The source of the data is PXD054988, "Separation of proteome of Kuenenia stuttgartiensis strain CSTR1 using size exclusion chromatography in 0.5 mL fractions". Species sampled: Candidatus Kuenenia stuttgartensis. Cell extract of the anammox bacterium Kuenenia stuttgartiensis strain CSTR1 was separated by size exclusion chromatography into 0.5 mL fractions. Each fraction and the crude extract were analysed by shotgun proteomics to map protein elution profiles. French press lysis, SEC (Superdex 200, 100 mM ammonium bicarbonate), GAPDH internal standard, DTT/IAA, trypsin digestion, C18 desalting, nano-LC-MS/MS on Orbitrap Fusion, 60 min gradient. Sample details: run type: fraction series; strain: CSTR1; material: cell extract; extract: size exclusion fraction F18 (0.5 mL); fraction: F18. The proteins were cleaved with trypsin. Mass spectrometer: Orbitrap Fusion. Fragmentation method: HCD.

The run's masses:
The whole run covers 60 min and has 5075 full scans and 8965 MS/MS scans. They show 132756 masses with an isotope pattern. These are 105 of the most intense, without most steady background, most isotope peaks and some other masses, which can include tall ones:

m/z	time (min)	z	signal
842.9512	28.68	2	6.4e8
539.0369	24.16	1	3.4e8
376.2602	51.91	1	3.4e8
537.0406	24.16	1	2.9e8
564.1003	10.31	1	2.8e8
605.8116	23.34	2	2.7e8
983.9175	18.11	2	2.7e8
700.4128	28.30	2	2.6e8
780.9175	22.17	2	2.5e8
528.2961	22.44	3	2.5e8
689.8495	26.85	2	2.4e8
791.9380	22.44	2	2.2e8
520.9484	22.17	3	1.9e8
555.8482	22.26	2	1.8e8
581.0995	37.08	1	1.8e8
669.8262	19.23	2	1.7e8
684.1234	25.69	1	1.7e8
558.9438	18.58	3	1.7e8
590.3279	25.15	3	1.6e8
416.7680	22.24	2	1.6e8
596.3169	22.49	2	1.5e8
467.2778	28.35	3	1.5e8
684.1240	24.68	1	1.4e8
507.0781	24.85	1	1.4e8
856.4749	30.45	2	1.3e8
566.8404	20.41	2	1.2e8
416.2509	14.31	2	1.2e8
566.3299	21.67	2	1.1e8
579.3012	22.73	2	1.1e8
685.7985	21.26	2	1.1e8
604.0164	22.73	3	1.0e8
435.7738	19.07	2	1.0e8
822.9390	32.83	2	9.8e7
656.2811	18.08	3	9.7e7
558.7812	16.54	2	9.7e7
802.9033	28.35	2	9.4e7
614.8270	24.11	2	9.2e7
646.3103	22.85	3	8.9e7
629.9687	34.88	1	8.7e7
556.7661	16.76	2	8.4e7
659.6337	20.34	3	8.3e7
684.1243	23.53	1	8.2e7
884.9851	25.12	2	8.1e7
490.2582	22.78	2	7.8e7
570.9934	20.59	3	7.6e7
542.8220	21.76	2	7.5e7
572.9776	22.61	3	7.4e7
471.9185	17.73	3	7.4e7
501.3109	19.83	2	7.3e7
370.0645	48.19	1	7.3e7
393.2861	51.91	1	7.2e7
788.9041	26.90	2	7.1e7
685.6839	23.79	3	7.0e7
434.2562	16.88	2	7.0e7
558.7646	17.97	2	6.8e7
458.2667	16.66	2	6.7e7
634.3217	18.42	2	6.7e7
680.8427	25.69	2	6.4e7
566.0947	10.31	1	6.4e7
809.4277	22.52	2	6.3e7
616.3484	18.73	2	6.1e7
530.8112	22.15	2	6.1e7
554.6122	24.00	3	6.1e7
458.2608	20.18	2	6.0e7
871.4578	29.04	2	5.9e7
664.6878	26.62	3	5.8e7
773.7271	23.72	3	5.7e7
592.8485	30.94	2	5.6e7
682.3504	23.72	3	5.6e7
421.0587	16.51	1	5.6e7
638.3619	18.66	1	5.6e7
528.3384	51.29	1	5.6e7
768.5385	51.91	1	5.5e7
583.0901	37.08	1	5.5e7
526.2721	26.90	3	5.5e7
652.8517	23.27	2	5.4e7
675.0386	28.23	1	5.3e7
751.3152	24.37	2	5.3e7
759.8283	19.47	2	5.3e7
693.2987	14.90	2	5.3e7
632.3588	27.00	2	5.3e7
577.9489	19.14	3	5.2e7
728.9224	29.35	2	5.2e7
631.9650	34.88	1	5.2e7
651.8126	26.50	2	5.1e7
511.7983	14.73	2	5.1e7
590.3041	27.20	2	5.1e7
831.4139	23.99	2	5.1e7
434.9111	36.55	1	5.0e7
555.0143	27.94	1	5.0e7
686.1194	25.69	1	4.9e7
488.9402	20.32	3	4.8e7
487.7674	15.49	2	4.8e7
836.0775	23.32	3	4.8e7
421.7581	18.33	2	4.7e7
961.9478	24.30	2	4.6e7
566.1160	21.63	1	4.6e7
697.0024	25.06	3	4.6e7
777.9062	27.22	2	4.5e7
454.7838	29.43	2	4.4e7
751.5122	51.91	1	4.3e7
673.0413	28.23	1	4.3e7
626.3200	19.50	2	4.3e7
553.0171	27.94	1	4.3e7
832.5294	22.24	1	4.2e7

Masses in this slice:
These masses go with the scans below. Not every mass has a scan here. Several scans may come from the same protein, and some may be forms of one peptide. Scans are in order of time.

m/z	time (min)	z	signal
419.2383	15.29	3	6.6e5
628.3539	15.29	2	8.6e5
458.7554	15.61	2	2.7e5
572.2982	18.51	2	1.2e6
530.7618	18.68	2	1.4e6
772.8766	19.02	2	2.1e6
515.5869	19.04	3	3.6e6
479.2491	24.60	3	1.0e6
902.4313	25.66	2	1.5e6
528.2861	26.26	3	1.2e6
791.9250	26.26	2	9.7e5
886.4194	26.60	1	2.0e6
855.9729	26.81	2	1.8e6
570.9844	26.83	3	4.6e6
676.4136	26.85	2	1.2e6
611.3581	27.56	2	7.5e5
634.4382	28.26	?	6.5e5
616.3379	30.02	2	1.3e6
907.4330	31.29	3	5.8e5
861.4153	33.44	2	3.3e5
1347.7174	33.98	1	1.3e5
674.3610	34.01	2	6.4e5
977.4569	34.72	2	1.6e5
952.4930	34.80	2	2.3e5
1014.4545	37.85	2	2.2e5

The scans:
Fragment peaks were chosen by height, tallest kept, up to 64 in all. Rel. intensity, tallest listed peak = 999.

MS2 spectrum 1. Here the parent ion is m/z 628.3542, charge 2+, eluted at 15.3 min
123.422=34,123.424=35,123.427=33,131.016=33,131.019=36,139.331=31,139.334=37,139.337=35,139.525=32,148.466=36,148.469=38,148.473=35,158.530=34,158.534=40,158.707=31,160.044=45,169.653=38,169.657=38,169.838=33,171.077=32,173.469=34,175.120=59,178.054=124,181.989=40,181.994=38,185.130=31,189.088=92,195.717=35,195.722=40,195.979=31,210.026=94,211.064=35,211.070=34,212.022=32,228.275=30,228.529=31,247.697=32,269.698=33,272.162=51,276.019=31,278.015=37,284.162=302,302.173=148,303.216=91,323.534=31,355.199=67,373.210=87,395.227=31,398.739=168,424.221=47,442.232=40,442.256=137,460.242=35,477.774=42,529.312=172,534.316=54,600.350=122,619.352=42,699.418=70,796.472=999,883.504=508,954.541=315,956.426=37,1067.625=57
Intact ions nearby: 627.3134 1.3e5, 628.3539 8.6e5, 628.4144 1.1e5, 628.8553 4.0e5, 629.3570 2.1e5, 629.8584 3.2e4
Best hit: STLASPVAPEKR (0.99)
Ion assignments: b2-H2O at 171.077; y1 at 175.120; internal LA at 185.130; b2 at 189.088; internal LAS at 272.162; b3-H2O at 284.162; b3 at 302.173; y2 at 303.216; b4-H2O at 355.199; b4 at 373.210; y7++ at 398.739; b5-H2O at 442.232; y8++ at 442.256; b5 at 460.242; y9++ at 477.774; y4 at 529.312; y10++ at 534.316; y5 at 600.350; p-H2O++ at 619.352; y6 at 699.418; y7 at 796.472; y8 at 883.504; y9 at 954.541; y10 at 1067.625

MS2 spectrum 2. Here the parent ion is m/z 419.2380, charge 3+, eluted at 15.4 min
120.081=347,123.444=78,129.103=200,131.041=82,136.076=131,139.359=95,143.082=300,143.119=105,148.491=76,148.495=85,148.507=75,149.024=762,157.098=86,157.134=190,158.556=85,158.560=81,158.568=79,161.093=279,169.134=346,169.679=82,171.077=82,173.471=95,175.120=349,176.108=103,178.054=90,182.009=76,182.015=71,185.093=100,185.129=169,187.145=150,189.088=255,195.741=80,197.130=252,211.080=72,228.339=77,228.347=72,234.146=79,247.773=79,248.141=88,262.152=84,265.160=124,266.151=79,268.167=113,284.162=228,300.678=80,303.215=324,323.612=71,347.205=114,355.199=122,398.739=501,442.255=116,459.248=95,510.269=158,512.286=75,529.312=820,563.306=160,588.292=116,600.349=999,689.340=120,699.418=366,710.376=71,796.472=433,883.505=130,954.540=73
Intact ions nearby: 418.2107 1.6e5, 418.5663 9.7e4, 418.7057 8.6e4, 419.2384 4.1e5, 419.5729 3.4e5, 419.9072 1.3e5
The same neutral mass as scan 1, in a different charge state and at about the same time. Shared peaks include scan 1's y4, y5, y6, y7, y7++, y8, y8++ and y9.
Best hit: STLASPVAPEKR (0.99)
Ion assignments: internal SP-CO at 157.098; internal LA-CO at 157.134; a2 at 161.093; internal PV-CO at 169.134; b2-H2O at 171.077; y1 at 175.120; internal SP at 185.093; internal LA at 185.129; b2 at 189.088; internal PV at 197.130; y4++ at 265.160; internal PVA at 268.167; b3-H2O at 284.162; y5++ at 300.678; y2 at 303.215; b4-H2O at 355.199; y7++ at 398.739; y8++ at 442.255; y4-NH3 at 512.286; y4 at 529.312; y5 at 600.349; y6 at 699.418; y7 at 796.472; y8 at 883.505; y9 at 954.540

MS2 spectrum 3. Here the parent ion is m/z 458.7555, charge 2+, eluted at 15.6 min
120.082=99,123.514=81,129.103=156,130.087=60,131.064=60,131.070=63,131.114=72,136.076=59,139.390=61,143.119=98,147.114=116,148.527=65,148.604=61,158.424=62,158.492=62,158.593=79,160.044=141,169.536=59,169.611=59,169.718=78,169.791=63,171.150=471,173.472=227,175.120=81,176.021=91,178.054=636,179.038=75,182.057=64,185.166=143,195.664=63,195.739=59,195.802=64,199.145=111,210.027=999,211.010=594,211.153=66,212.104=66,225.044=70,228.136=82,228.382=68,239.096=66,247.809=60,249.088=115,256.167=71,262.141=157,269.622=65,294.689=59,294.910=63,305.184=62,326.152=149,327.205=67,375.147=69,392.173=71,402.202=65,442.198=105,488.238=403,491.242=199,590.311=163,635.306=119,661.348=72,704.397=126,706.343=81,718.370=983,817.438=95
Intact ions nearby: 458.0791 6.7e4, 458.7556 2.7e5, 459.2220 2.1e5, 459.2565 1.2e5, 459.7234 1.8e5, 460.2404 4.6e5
Best hit: VVGAVVC[+57.0215]GR (0.99)
Ion assignments: a2 at 171.150; y1 at 175.120; b2 at 199.145; internal VGA at 228.136; b3 at 256.167; b4 at 327.205; y3-NH3 at 375.147; y3 at 392.173; y4 at 491.242; y5 at 590.311; y6 at 661.348; y7 at 718.370; y8 at 817.438

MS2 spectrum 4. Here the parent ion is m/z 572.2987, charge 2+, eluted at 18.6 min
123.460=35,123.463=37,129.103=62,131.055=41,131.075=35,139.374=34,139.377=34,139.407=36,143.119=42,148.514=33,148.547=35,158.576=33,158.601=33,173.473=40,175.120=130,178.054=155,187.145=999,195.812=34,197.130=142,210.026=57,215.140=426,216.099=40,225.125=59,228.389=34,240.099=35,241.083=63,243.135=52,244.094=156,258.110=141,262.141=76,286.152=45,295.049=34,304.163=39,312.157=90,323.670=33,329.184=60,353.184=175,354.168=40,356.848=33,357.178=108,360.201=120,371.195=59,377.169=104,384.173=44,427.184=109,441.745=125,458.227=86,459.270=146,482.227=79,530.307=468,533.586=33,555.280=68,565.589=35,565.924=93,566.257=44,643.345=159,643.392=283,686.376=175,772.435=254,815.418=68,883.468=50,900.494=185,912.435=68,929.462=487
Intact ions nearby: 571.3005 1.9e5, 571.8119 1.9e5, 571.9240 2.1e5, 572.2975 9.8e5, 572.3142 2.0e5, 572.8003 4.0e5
Best hit: TINEIPVDDK (0.99)
Ion assignments: y1-H2O at 129.103; a2 at 187.145; b2-H2O at 197.130; b2 at 215.140; y2 at 262.141; b3-NH3 at 312.157; b3 at 329.184; internal INE at 357.178; y3 at 377.169; internal PVDD at 427.184; b4 at 458.227; y5-H2O at 555.280; y6 at 686.376; y7 at 815.418; y8-NH3 at 912.435; y8 at 929.462
Another precursor seems to contribute: EIQEIAVNAR, charge 2, m/z 571.81; its peaks: y1 at 175.120; b2 at 243.135; y3 at 360.201; b3 at 371.195; y4 at 459.270; y5 at 530.307; y6 at 643.392; y7 at 772.435; y8 at 900.494

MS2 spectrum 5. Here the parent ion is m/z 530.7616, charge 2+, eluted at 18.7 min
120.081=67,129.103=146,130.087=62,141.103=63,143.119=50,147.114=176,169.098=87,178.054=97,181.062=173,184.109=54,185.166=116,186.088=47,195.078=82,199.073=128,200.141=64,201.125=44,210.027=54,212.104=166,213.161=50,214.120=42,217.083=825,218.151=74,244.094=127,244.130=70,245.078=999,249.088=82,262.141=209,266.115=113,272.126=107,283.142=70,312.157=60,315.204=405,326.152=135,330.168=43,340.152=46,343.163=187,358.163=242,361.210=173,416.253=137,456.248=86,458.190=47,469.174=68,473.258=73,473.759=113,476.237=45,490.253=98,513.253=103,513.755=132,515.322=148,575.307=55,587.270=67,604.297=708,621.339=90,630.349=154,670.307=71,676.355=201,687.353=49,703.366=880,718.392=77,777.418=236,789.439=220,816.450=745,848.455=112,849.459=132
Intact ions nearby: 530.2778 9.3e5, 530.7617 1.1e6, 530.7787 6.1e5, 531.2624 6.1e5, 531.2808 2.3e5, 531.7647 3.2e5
Best hit: DEIVNEVDK (0.50); or DELVNEVDK (0.50)
Mass alone cannot separate the I and L versions.
Ion assignments (first sequence): y1-H2O at 129.103; y1-NH3 at 130.087; y1 at 147.114; internal IV-CO at 185.166; internal IV at 213.161; internal VN at 214.120; a2 at 217.083; internal NE at 244.094; y2-H2O at 244.130; b2 at 245.078; y2 at 262.141; a3 at 330.168; b3-H2O at 340.152; internal VNE at 343.163; b3 at 358.163; y3 at 361.210; internal EIVN at 456.248; internal NEVD at 458.190; y4 at 490.253; y5-NH3 at 587.270; y5 at 604.297; y6 at 703.366; y7 at 816.450

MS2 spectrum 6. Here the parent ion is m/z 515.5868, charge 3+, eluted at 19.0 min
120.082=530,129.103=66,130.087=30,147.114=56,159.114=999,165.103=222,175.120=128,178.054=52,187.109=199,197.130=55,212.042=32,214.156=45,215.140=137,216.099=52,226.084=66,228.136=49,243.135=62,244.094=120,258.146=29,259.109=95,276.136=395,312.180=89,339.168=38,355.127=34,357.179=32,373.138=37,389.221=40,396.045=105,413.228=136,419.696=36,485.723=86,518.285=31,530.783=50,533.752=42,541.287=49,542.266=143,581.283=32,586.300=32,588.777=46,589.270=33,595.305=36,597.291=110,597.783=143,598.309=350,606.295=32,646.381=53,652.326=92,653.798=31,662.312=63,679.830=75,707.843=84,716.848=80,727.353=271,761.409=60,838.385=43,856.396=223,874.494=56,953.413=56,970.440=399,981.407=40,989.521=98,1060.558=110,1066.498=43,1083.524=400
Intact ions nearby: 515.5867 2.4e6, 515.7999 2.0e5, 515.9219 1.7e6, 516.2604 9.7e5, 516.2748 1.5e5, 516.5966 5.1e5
Best hit: SVFQLNEEGQTHR (0.99)
Ion assignments: immonium F at 120.082; a2 at 159.114; y1 at 175.120; b2 at 187.109; internal NE-CO at 216.099; internal NE-H2O at 226.084; internal LN at 228.136; internal NE at 244.094; internal FQ at 276.136; y2 at 312.180; internal LNE-H2O at 339.168; internal NEE-H2O at 355.127; internal LNE at 357.179; internal NEE at 373.138; internal FQL at 389.221; y3 at 413.228; y7-H2O++ at 419.696; y8++ at 485.723; y9-NH3++ at 533.752; y4 at 541.287; y9++ at 542.266; y5-NH3 at 581.283; y10-H2O++ at 597.291; y10-NH3++ at 597.783; y5 at 598.309; y10++ at 606.295; y11++ at 679.830; y6 at 727.353; y7-H2O at 838.385; y7 at 856.396; y8-NH3 at 953.413; y8 at 970.440; y9-NH3 at 1066.498; y9 at 1083.524

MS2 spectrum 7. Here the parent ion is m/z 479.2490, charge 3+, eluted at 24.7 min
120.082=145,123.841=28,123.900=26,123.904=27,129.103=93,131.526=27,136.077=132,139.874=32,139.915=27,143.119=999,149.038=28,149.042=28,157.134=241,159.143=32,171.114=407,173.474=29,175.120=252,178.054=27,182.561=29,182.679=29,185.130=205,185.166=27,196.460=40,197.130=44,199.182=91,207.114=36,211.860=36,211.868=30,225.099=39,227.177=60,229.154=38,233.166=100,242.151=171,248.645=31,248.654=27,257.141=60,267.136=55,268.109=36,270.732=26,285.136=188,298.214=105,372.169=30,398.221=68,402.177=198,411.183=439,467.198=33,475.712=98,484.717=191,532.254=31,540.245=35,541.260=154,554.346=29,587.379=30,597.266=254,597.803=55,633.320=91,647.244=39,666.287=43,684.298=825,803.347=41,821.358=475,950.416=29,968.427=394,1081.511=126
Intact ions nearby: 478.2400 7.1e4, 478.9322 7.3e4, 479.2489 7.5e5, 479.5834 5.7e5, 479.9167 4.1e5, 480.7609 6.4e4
Best hit: GLAIIFHSGSYDR (0.99)
Ion assignments: immonium F at 120.082; immonium Y at 136.077; a2 at 143.119; internal LA-CO at 157.134; b2 at 171.114; y1 at 175.120; internal LA at 185.130; internal II-CO at 199.182; internal HS at 225.099; internal II at 227.177; b3 at 242.151; internal FH-CO at 257.141; internal FH at 285.136; internal LAI at 298.214; internal FHS at 372.169; internal IFH at 398.221; y7-H2O++ at 402.177; y7++ at 411.183; y8-H2O++ at 475.712; y8++ at 484.717; y9-H2O++ at 532.254; y4 at 540.245; y9++ at 541.260; y5 at 597.266; y10++ at 597.803; y11++ at 633.320; y6-H2O at 666.287; y6 at 684.298; y7-H2O at 803.347; y7 at 821.358; y8-H2O at 950.416; y8 at 968.427; y9 at 1081.511

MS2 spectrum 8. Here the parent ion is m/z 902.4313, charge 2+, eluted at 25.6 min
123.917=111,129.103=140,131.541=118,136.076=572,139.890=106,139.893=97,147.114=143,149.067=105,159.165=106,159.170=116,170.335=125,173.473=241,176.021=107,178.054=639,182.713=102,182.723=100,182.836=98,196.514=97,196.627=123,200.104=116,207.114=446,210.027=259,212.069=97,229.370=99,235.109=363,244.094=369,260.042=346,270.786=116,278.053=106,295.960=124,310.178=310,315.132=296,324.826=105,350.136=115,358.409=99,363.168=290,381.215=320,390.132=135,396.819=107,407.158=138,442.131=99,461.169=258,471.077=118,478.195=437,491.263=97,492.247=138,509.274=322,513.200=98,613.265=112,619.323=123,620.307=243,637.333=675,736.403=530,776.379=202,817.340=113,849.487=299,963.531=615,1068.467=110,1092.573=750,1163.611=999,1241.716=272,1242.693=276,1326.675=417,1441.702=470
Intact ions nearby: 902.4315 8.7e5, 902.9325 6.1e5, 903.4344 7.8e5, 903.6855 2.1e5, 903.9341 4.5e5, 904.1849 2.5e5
Best hit: YAQDYAENLVQQAYK (0.99)
Ion assignments: y1-H2O at 129.103; immonium Y at 136.076; y1 at 147.114; internal AQ at 200.104; a2 at 207.114; b2 at 235.109; internal QD at 244.094; y2 at 310.178; internal AQD at 315.132; internal DYA at 350.136; b3 at 363.168; y3 at 381.215; internal QDY at 407.158; b4-NH3 at 461.169; b4 at 478.195; y4-H2O at 491.263; y4-NH3 at 492.247; y4 at 509.274; y5-NH3 at 620.307; y5 at 637.333; y6 at 736.403; y13-H2O++ at 776.379; y7 at 849.487; y8 at 963.531; b9 at 1068.467; y9 at 1092.573; y10 at 1163.611; y11 at 1326.675; y12 at 1441.702

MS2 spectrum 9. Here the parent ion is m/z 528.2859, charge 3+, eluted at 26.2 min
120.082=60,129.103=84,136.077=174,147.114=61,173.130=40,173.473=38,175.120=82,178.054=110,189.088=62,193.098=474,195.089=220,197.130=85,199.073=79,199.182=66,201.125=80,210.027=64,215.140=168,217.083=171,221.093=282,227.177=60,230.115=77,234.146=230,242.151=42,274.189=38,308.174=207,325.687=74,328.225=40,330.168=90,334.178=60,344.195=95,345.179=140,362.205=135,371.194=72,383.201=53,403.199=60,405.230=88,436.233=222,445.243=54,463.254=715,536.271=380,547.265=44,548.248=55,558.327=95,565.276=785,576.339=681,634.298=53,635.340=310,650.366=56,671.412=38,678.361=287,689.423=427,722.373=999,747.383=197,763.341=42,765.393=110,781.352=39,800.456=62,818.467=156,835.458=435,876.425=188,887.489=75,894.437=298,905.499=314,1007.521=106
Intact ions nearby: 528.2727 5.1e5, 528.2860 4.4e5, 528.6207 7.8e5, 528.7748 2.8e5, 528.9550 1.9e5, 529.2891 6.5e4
Best hit: GHIQEISELLTQSK (0.99)
Ion assignments: y1-H2O at 129.103; y1 at 147.114; internal IS-CO at 173.130; internal SE-CO at 189.088; b2 at 195.089; internal LT-H2O at 197.130; internal SE-H2O at 199.073; internal LL-CO at 199.182; internal IS at 201.125; internal LT at 215.140; internal SE at 217.083; internal LL at 227.177; internal TQ at 230.115; y2 at 234.146; internal IQ at 242.151; b3 at 308.174; internal LLT at 328.225; internal EIS at 330.168; y3-H2O at 344.195; y3-NH3 at 345.179; y3 at 362.205; internal IQE at 371.194; b7++ at 383.201; b4 at 436.233; y4-H2O at 445.243; y4 at 463.254; b5-H2O at 547.265; b5-NH3 at 548.248; y5-H2O at 558.327; b5 at 565.276; y5 at 576.339; a6 at 650.366; y6-H2O at 671.412; b6 at 678.361; y6 at 689.423; b7-H2O at 747.383; b7 at 765.393; y7-H2O at 800.456; y7 at 818.467; b8-H2O at 876.425; y8-H2O at 887.489; b8 at 894.437; y8 at 905.499; b9 at 1007.521

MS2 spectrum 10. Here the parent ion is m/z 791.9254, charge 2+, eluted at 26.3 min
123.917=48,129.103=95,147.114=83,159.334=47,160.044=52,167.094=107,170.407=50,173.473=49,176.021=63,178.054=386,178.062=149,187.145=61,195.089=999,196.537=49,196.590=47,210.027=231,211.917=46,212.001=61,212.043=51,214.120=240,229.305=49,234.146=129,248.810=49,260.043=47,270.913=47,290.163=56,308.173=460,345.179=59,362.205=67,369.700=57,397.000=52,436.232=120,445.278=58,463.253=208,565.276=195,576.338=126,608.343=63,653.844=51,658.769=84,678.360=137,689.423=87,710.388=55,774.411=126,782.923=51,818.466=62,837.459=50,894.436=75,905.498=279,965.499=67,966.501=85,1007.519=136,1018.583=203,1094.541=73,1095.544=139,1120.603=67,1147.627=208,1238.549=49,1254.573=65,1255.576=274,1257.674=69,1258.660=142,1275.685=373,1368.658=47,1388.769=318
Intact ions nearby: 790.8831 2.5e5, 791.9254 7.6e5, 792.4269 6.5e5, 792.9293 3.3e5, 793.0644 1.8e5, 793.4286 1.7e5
Same neutral mass as scan 9, at another charge and at about the same time. Recurring here: that scan's y1, y2, y3, y4, y5, y6, y7 and y8.
Best hit: GHIQEISELLTQSK (0.99)
Ion assignments: y1-H2O at 129.103; y1 at 147.114; a2 at 167.094; b2 at 195.089; y2 at 234.146; b3-H2O at 290.163; b3 at 308.173; y3-NH3 at 345.179; y3 at 362.205; b4 at 436.232; y4 at 463.253; b5 at 565.276; y5 at 576.338; b6 at 678.360; y6 at 689.423; p-H2O++ at 782.923; y7 at 818.466; b8 at 894.436; y8 at 905.498; b9 at 1007.519; y9 at 1018.583; b10 at 1120.603; y10 at 1147.627; y11-H2O at 1257.674; y11-NH3 at 1258.660; y11 at 1275.685; y12 at 1388.769
Another precursor seems to contribute: GGVIC[+57.0215]EEDLYNAIK, charge 2, m/z 790.88; its peaks: b3 at 214.120; y4 at 445.278; y5 at 608.343; y8 at 965.499; y9 at 1094.541; y10 at 1254.573

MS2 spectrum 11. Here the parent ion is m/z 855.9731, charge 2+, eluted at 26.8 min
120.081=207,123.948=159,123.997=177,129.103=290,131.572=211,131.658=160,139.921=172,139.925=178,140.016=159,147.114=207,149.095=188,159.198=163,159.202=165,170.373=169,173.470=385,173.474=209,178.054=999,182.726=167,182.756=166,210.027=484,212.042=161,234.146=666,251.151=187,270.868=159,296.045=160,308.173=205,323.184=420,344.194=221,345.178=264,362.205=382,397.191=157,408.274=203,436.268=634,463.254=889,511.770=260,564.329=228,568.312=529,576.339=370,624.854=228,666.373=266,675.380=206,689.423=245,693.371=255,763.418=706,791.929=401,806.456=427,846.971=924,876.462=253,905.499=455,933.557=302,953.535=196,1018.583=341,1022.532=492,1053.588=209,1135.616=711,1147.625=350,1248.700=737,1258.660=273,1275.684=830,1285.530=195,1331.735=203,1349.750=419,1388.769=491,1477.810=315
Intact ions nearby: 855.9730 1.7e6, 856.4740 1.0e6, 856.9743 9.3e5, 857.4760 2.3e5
Compared with scan 10, this peptide measures about 128.10 Da heavier. Shared peaks include that scan's y4, y5, y6, y8, y9, y10, y11 and y12. Shifted by that mass: that scan's b2 to 323.184 (b3 here), b3 to 436.268 (b4 here), b4 to 564.329 (b5 here), b5 to 693.371 (b6 here), b6 to 806.456 (b7 here).
Best hit: KGHIQEISELLTQSK (0.99)
Ion assignments: y1-H2O at 129.103; y1 at 147.114; y2 at 234.146; internal HI at 251.151; internal GHI at 308.173; b3 at 323.184; y3-H2O at 344.194; y3-NH3 at 345.178; y3 at 362.205; a4 at 408.274; b4 at 436.268; y4 at 463.254; b9++ at 511.770; b5 at 564.329; b10++ at 568.312; y5 at 576.339; b11++ at 624.854; b12-H2O++ at 666.373; b12++ at 675.380; y6 at 689.423; b6 at 693.371; y13++ at 763.418; y14++ at 791.929; b7 at 806.456; p-H2O++ at 846.971; b8-NH3 at 876.462; y8 at 905.499; y9 at 1018.583; b9 at 1022.532; b10 at 1135.616; y10 at 1147.625; b11 at 1248.700; y11-NH3 at 1258.660; y11 at 1275.684; b12-H2O at 1331.735; b12 at 1349.750; y12 at 1388.769; b13 at 1477.810

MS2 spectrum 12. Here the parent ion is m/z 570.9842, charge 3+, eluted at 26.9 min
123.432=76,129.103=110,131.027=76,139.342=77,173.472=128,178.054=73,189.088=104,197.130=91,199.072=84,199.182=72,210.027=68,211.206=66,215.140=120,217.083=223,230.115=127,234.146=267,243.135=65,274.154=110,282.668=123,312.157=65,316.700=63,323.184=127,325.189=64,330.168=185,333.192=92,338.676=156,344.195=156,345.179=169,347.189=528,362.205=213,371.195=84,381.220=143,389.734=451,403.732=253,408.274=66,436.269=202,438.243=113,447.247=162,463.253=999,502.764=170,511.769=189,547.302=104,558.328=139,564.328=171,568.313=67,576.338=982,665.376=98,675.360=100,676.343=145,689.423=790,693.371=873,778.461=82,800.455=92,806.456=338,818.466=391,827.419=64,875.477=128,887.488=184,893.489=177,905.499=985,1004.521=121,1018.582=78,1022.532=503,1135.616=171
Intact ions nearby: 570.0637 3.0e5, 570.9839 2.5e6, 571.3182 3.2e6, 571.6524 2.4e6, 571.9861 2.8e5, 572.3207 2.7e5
Same neutral mass as scan 11, in a different charge state and at about the same time. Recurring here: scan 11's b10++, y2, y3, y4, y5, y6, y8 and y9.
Best hit: KGHIQEISELLTQSK (0.99)
Ion assignments: y1-H2O at 129.103; internal SE-CO at 189.088; internal LT-H2O at 197.130; internal SE-H2O at 199.072; internal LT at 215.140; internal SE at 217.083; internal TQ at 230.115; y2 at 234.146; internal EI at 243.135; b5-NH3++ at 274.154; b5++ at 282.668; internal EIS-H2O at 312.157; b3 at 323.184; internal EIS at 330.168; b6-NH3++ at 338.676; y3-H2O at 344.195; y3-NH3 at 345.179; b6++ at 347.189; y3 at 362.205; internal IQE at 371.195; b7++ at 403.732; a4 at 408.274; b4 at 436.269; b8-H2O++ at 438.243; b8++ at 447.247; y4 at 463.253; b9-H2O++ at 502.764; b9++ at 511.769; b5-NH3 at 547.302; y5-H2O at 558.328; b5 at 564.328; b10++ at 568.313; y5 at 576.338; a6 at 665.376; b6-H2O at 675.360; b6-NH3 at 676.343; y6 at 689.423; b6 at 693.371; a7 at 778.461; y7-H2O at 800.455; b7 at 806.456; y7 at 818.466; b8-H2O at 875.477; y8-H2O at 887.488; b8 at 893.489; y8 at 905.499; b9-H2O at 1004.521; y9 at 1018.582; b9 at 1022.532; b10 at 1135.616

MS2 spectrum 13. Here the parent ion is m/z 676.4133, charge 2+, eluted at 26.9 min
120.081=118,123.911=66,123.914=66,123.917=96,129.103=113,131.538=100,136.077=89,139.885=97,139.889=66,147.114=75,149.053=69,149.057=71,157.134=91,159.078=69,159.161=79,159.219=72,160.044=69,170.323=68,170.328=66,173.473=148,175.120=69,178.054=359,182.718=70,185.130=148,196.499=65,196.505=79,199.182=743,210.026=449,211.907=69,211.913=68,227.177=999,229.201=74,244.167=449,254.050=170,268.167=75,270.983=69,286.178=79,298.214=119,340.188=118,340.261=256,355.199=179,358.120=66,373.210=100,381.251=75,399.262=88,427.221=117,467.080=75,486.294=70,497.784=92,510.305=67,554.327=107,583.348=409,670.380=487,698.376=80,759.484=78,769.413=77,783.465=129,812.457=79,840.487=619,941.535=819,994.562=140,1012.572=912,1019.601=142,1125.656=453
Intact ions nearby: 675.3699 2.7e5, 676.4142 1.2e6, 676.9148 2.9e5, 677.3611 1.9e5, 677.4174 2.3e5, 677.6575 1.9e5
Best hit: LLIATGISPIEPK (0.99)
Ion assignments: y1-H2O at 129.103; y1 at 147.114; internal IA-CO at 157.134; internal TG at 159.078; internal IA at 185.130; a2 at 199.182; b2 at 227.177; y2 at 244.167; internal IAT-H2O at 268.167; internal IAT at 286.178; internal LIA at 298.214; internal PIE at 340.188; b3 at 340.261; y3-H2O at 355.199; y3 at 373.210; internal LIAT at 399.262; internal SPIE at 427.221; y4 at 486.294; y10-H2O++ at 497.784; y11-H2O++ at 554.327; y5 at 583.348; y6 at 670.380; y7 at 783.465; y8 at 840.487; y9 at 941.535; y10-H2O at 994.562; y10 at 1012.572; y11 at 1125.656

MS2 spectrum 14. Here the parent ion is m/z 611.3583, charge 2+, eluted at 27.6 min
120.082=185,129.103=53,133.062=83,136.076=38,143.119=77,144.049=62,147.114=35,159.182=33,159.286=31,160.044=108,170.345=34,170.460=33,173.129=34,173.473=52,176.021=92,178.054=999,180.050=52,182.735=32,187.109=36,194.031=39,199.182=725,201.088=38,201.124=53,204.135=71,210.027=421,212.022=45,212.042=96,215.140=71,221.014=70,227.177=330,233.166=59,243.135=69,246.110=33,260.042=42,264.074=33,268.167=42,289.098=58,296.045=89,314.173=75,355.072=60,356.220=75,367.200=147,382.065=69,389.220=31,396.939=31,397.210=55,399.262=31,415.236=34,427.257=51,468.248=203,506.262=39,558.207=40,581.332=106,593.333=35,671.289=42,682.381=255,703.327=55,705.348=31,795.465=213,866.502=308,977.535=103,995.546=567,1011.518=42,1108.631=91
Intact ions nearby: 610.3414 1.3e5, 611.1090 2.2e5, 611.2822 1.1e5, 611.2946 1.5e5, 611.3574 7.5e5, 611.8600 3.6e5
Best hit: LLEALTLTYGK (0.99)
Ion assignments: y1-H2O at 129.103; immonium Y at 136.076; y1 at 147.114; y2-NH3 at 187.109; a2 at 199.182; internal EA at 201.088; y2 at 204.135; internal LT at 215.140; b2 at 227.177; internal LE at 243.135; internal LEA at 314.173; b3 at 356.220; y3 at 367.200; a4 at 399.262; b4 at 427.257; y4 at 468.248; y5 at 581.332; y6 at 682.381; y7 at 795.465; y8 at 866.502; y9-H2O at 977.535; y9 at 995.546; y10 at 1108.631

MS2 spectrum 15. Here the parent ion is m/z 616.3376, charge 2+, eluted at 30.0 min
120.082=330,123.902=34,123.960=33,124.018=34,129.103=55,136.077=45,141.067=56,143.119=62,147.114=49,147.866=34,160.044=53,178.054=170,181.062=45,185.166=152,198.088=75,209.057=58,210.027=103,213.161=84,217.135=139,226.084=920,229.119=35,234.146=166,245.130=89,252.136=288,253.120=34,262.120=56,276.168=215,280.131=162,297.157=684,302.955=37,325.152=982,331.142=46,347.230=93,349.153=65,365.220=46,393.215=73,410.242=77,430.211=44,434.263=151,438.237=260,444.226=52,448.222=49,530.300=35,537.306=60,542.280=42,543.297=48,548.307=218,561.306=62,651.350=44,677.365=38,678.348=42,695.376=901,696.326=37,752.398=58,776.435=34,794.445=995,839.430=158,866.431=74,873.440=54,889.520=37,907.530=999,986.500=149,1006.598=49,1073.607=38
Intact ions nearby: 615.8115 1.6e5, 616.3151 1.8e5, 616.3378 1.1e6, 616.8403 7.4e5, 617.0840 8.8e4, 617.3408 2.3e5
Best hit: not identified

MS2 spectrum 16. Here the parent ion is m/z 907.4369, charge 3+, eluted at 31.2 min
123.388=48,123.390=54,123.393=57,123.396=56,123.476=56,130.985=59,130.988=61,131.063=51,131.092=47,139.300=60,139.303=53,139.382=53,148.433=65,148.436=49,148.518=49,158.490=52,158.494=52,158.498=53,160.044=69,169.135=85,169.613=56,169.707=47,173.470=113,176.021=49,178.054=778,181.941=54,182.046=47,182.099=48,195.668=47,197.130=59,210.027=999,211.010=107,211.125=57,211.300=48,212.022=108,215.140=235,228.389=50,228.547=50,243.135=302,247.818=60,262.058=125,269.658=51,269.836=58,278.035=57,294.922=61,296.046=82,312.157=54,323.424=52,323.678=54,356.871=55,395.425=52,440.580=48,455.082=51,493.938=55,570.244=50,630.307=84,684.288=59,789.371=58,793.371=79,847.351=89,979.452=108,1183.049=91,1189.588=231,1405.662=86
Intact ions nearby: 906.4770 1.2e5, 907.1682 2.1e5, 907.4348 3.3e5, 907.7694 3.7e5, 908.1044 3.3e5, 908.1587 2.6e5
Best hit: ELIPVDEENYLSEPIWYHMNTK (0.90)
Ion assignments: a2 at 215.140; b2 at 243.135; y5 at 630.307; y6 at 793.371; y7 at 979.452; y19++ at 1183.049; y9 at 1189.588; y11 at 1405.662

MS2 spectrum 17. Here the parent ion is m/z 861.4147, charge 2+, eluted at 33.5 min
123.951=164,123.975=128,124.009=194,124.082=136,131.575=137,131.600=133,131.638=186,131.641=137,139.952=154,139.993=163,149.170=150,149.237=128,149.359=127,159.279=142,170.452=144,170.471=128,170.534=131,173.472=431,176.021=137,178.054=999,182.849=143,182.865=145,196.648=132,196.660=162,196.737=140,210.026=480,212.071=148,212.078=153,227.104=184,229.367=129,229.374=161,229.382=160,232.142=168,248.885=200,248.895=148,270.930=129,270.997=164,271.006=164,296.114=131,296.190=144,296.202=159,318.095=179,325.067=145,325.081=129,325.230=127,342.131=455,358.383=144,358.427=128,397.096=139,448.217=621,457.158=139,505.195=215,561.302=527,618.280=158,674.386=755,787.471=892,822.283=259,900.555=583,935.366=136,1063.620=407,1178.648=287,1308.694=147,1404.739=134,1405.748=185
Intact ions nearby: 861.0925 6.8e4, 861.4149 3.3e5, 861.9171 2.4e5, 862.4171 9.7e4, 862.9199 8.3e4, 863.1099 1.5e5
Best hit: SDDPEDYIILLSEGR (0.99)
Ion assignments: y2 at 232.142; b3 at 318.095; internal DPE at 342.131; y4 at 448.217; internal DDPE at 457.158; internal PEDY at 505.195; y5 at 561.302; internal PEDYI at 618.280; y6 at 674.386; y7 at 787.471; b7 at 822.283; y8 at 900.555; b8 at 935.366; y9 at 1063.620; y10 at 1178.648; y12 at 1404.739; y12 M+1 at 1405.748

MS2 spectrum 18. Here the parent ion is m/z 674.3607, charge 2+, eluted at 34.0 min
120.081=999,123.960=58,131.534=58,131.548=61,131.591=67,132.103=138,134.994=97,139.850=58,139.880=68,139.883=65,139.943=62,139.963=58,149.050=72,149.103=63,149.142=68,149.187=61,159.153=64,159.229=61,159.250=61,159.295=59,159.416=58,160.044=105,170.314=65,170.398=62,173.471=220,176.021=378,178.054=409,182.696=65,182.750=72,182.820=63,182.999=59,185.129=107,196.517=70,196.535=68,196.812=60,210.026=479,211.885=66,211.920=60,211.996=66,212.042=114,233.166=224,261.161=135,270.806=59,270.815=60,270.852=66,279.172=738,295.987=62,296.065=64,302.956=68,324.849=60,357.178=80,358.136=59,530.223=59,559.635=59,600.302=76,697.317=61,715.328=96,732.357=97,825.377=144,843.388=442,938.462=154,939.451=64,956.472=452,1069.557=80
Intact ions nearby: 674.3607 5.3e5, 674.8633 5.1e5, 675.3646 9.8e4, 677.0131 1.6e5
Best hit: LAETGQDQILFI (0.99)
Ion assignments: immonium F at 120.081; y1 at 132.103; b2 at 185.129; y2-H2O at 261.161; y2 at 279.172; internal DQI at 357.178; b6 at 600.302; b7-H2O at 697.317; b7 at 715.328; b8-H2O at 825.377; b8 at 843.388; b9-H2O at 938.462; b9-NH3 at 939.451; b9 at 956.472; b10 at 1069.557

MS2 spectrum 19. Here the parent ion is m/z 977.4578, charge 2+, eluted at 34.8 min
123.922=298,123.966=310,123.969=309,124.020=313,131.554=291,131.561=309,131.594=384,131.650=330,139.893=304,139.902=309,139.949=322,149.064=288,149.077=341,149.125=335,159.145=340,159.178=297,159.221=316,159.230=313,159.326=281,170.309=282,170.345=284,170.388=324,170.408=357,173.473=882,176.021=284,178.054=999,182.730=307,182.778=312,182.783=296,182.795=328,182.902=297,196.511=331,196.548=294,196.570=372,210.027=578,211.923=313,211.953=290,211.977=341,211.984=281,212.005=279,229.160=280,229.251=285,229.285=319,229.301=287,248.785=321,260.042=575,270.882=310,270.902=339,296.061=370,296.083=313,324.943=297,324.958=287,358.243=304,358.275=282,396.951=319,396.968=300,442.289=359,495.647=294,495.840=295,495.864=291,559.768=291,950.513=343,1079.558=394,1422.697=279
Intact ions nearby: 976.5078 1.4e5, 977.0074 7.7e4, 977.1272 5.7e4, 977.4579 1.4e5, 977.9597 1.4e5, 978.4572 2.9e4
Best hit: EETTADDIEWVLDVYR (0.60)
Ion assignments: y7 at 950.513; y8 at 1079.558; y11 at 1422.697

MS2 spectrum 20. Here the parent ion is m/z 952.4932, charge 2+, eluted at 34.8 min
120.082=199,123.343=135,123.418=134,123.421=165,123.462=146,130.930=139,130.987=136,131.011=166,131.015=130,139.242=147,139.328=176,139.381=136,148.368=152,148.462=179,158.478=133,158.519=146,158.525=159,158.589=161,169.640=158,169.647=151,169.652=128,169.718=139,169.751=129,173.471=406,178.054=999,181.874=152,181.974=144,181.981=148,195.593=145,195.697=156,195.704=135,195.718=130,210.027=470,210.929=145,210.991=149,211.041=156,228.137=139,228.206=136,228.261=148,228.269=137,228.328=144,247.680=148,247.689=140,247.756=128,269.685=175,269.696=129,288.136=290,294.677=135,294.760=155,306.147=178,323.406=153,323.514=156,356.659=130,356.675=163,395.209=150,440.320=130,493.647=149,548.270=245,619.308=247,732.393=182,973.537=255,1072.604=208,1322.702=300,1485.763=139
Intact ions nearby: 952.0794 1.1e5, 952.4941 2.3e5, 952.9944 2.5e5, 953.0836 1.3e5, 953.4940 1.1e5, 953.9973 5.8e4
Best hit: ASFLYSYVLQIASGEQK (0.99)
Ion assignments: immonium F at 120.082; b3-H2O at 288.136; b3 at 306.147; y5 at 548.270; y6 at 619.308; y7 at 732.393; y9 at 973.537; y10 at 1072.604; y12 at 1322.702; y13 at 1485.763

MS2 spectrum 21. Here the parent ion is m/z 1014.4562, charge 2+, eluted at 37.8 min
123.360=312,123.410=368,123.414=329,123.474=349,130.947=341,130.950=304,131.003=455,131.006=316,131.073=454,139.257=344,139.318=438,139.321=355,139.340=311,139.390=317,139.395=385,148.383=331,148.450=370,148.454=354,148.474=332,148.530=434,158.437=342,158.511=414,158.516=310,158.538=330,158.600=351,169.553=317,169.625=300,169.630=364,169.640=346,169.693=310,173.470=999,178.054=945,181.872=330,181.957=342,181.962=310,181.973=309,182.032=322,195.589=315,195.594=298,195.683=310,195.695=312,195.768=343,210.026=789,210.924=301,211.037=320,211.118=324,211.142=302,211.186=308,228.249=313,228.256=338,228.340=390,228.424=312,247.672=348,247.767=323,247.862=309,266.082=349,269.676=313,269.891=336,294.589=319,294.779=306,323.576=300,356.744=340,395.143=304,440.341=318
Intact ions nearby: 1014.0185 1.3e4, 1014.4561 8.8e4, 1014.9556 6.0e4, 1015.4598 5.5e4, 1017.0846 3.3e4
Best hit: no reliable match

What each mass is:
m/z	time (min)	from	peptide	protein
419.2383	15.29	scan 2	STLASPVAPEKR	crtE
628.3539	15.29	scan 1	STLASPVAPEKR	crtE
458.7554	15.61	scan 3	VVGAVVC[+57.0215]GR	BPHG
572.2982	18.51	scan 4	TINEIPVDDK	crtE
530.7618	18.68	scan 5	DEIVNEVDK (I or L uncertain)	Peroxiredoxin (Q1PV07)
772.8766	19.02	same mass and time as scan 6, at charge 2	SVFQLNEEGQTHR	Peroxiredoxin (Q1PV07)
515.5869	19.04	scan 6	SVFQLNEEGQTHR	Peroxiredoxin (Q1PV07)
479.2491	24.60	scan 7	GLAIIFHSGSYDR	Peroxiredoxin (Q1PV07)
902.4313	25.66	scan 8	YAQDYAENLVQQAYK	crtE
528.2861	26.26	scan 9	GHIQEISELLTQSK	Peroxiredoxin (Q1PV07)
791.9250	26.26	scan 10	GHIQEISELLTQSK	Peroxiredoxin (Q1PV07)
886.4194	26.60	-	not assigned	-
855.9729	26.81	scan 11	KGHIQEISELLTQSK	Peroxiredoxin (Q1PV07)
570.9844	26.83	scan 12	KGHIQEISELLTQSK	Peroxiredoxin (Q1PV07)
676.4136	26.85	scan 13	LLIATGISPIEPK	BPHG
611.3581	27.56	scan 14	LLEALTLTYGK	crtE
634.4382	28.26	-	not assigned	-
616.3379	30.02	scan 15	not assigned	-
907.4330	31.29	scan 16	ELIPVDEENYLSEPIWYHMNTK	crtE
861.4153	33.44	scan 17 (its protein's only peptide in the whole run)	SDDPEDYIILLSEGR	ahcY (rests on one peptide)
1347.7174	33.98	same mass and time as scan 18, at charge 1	LAETGQDQILFI	Peroxiredoxin (Q1PV07)
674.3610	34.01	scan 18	LAETGQDQILFI	Peroxiredoxin (Q1PV07)
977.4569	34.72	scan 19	EETTADDIEWVLDVYR (uncertain)	crtE, if the peptide is right
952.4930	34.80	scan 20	ASFLYSYVLQIASGEQK	crtE
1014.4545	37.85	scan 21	not assigned	-

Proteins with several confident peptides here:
- Scans 1, 2, 4, 8, 14, 16 and 20: 6 peptides of Octaprenyl-diphosphate synthase (crtE, Q1Q3K6, Kuenenia stuttgartiensis). These scans cover residues 20-41, 120-131, 134-144, 238-254 and 288-312 of its 327 residues. Scan 19 may belong here too.
- Scans 3 and 13: 2 peptides of Putative NADH oxidase (BPHG, Q1Q017, Kuenenia stuttgartiensis). These scans cover residues 103-115 and 369-377 of its 415 residues.
- Scans 5, 6, 7, 9, 10, 11, 12 and 18: 6 peptides of Peroxiredoxin (KsCSTR_01360, Q1PV07, Kuenenia stuttgartiensis). These scans cover residues 7-19, 54-66, 75-89, 110-118 and 126-137 of its 137 residues.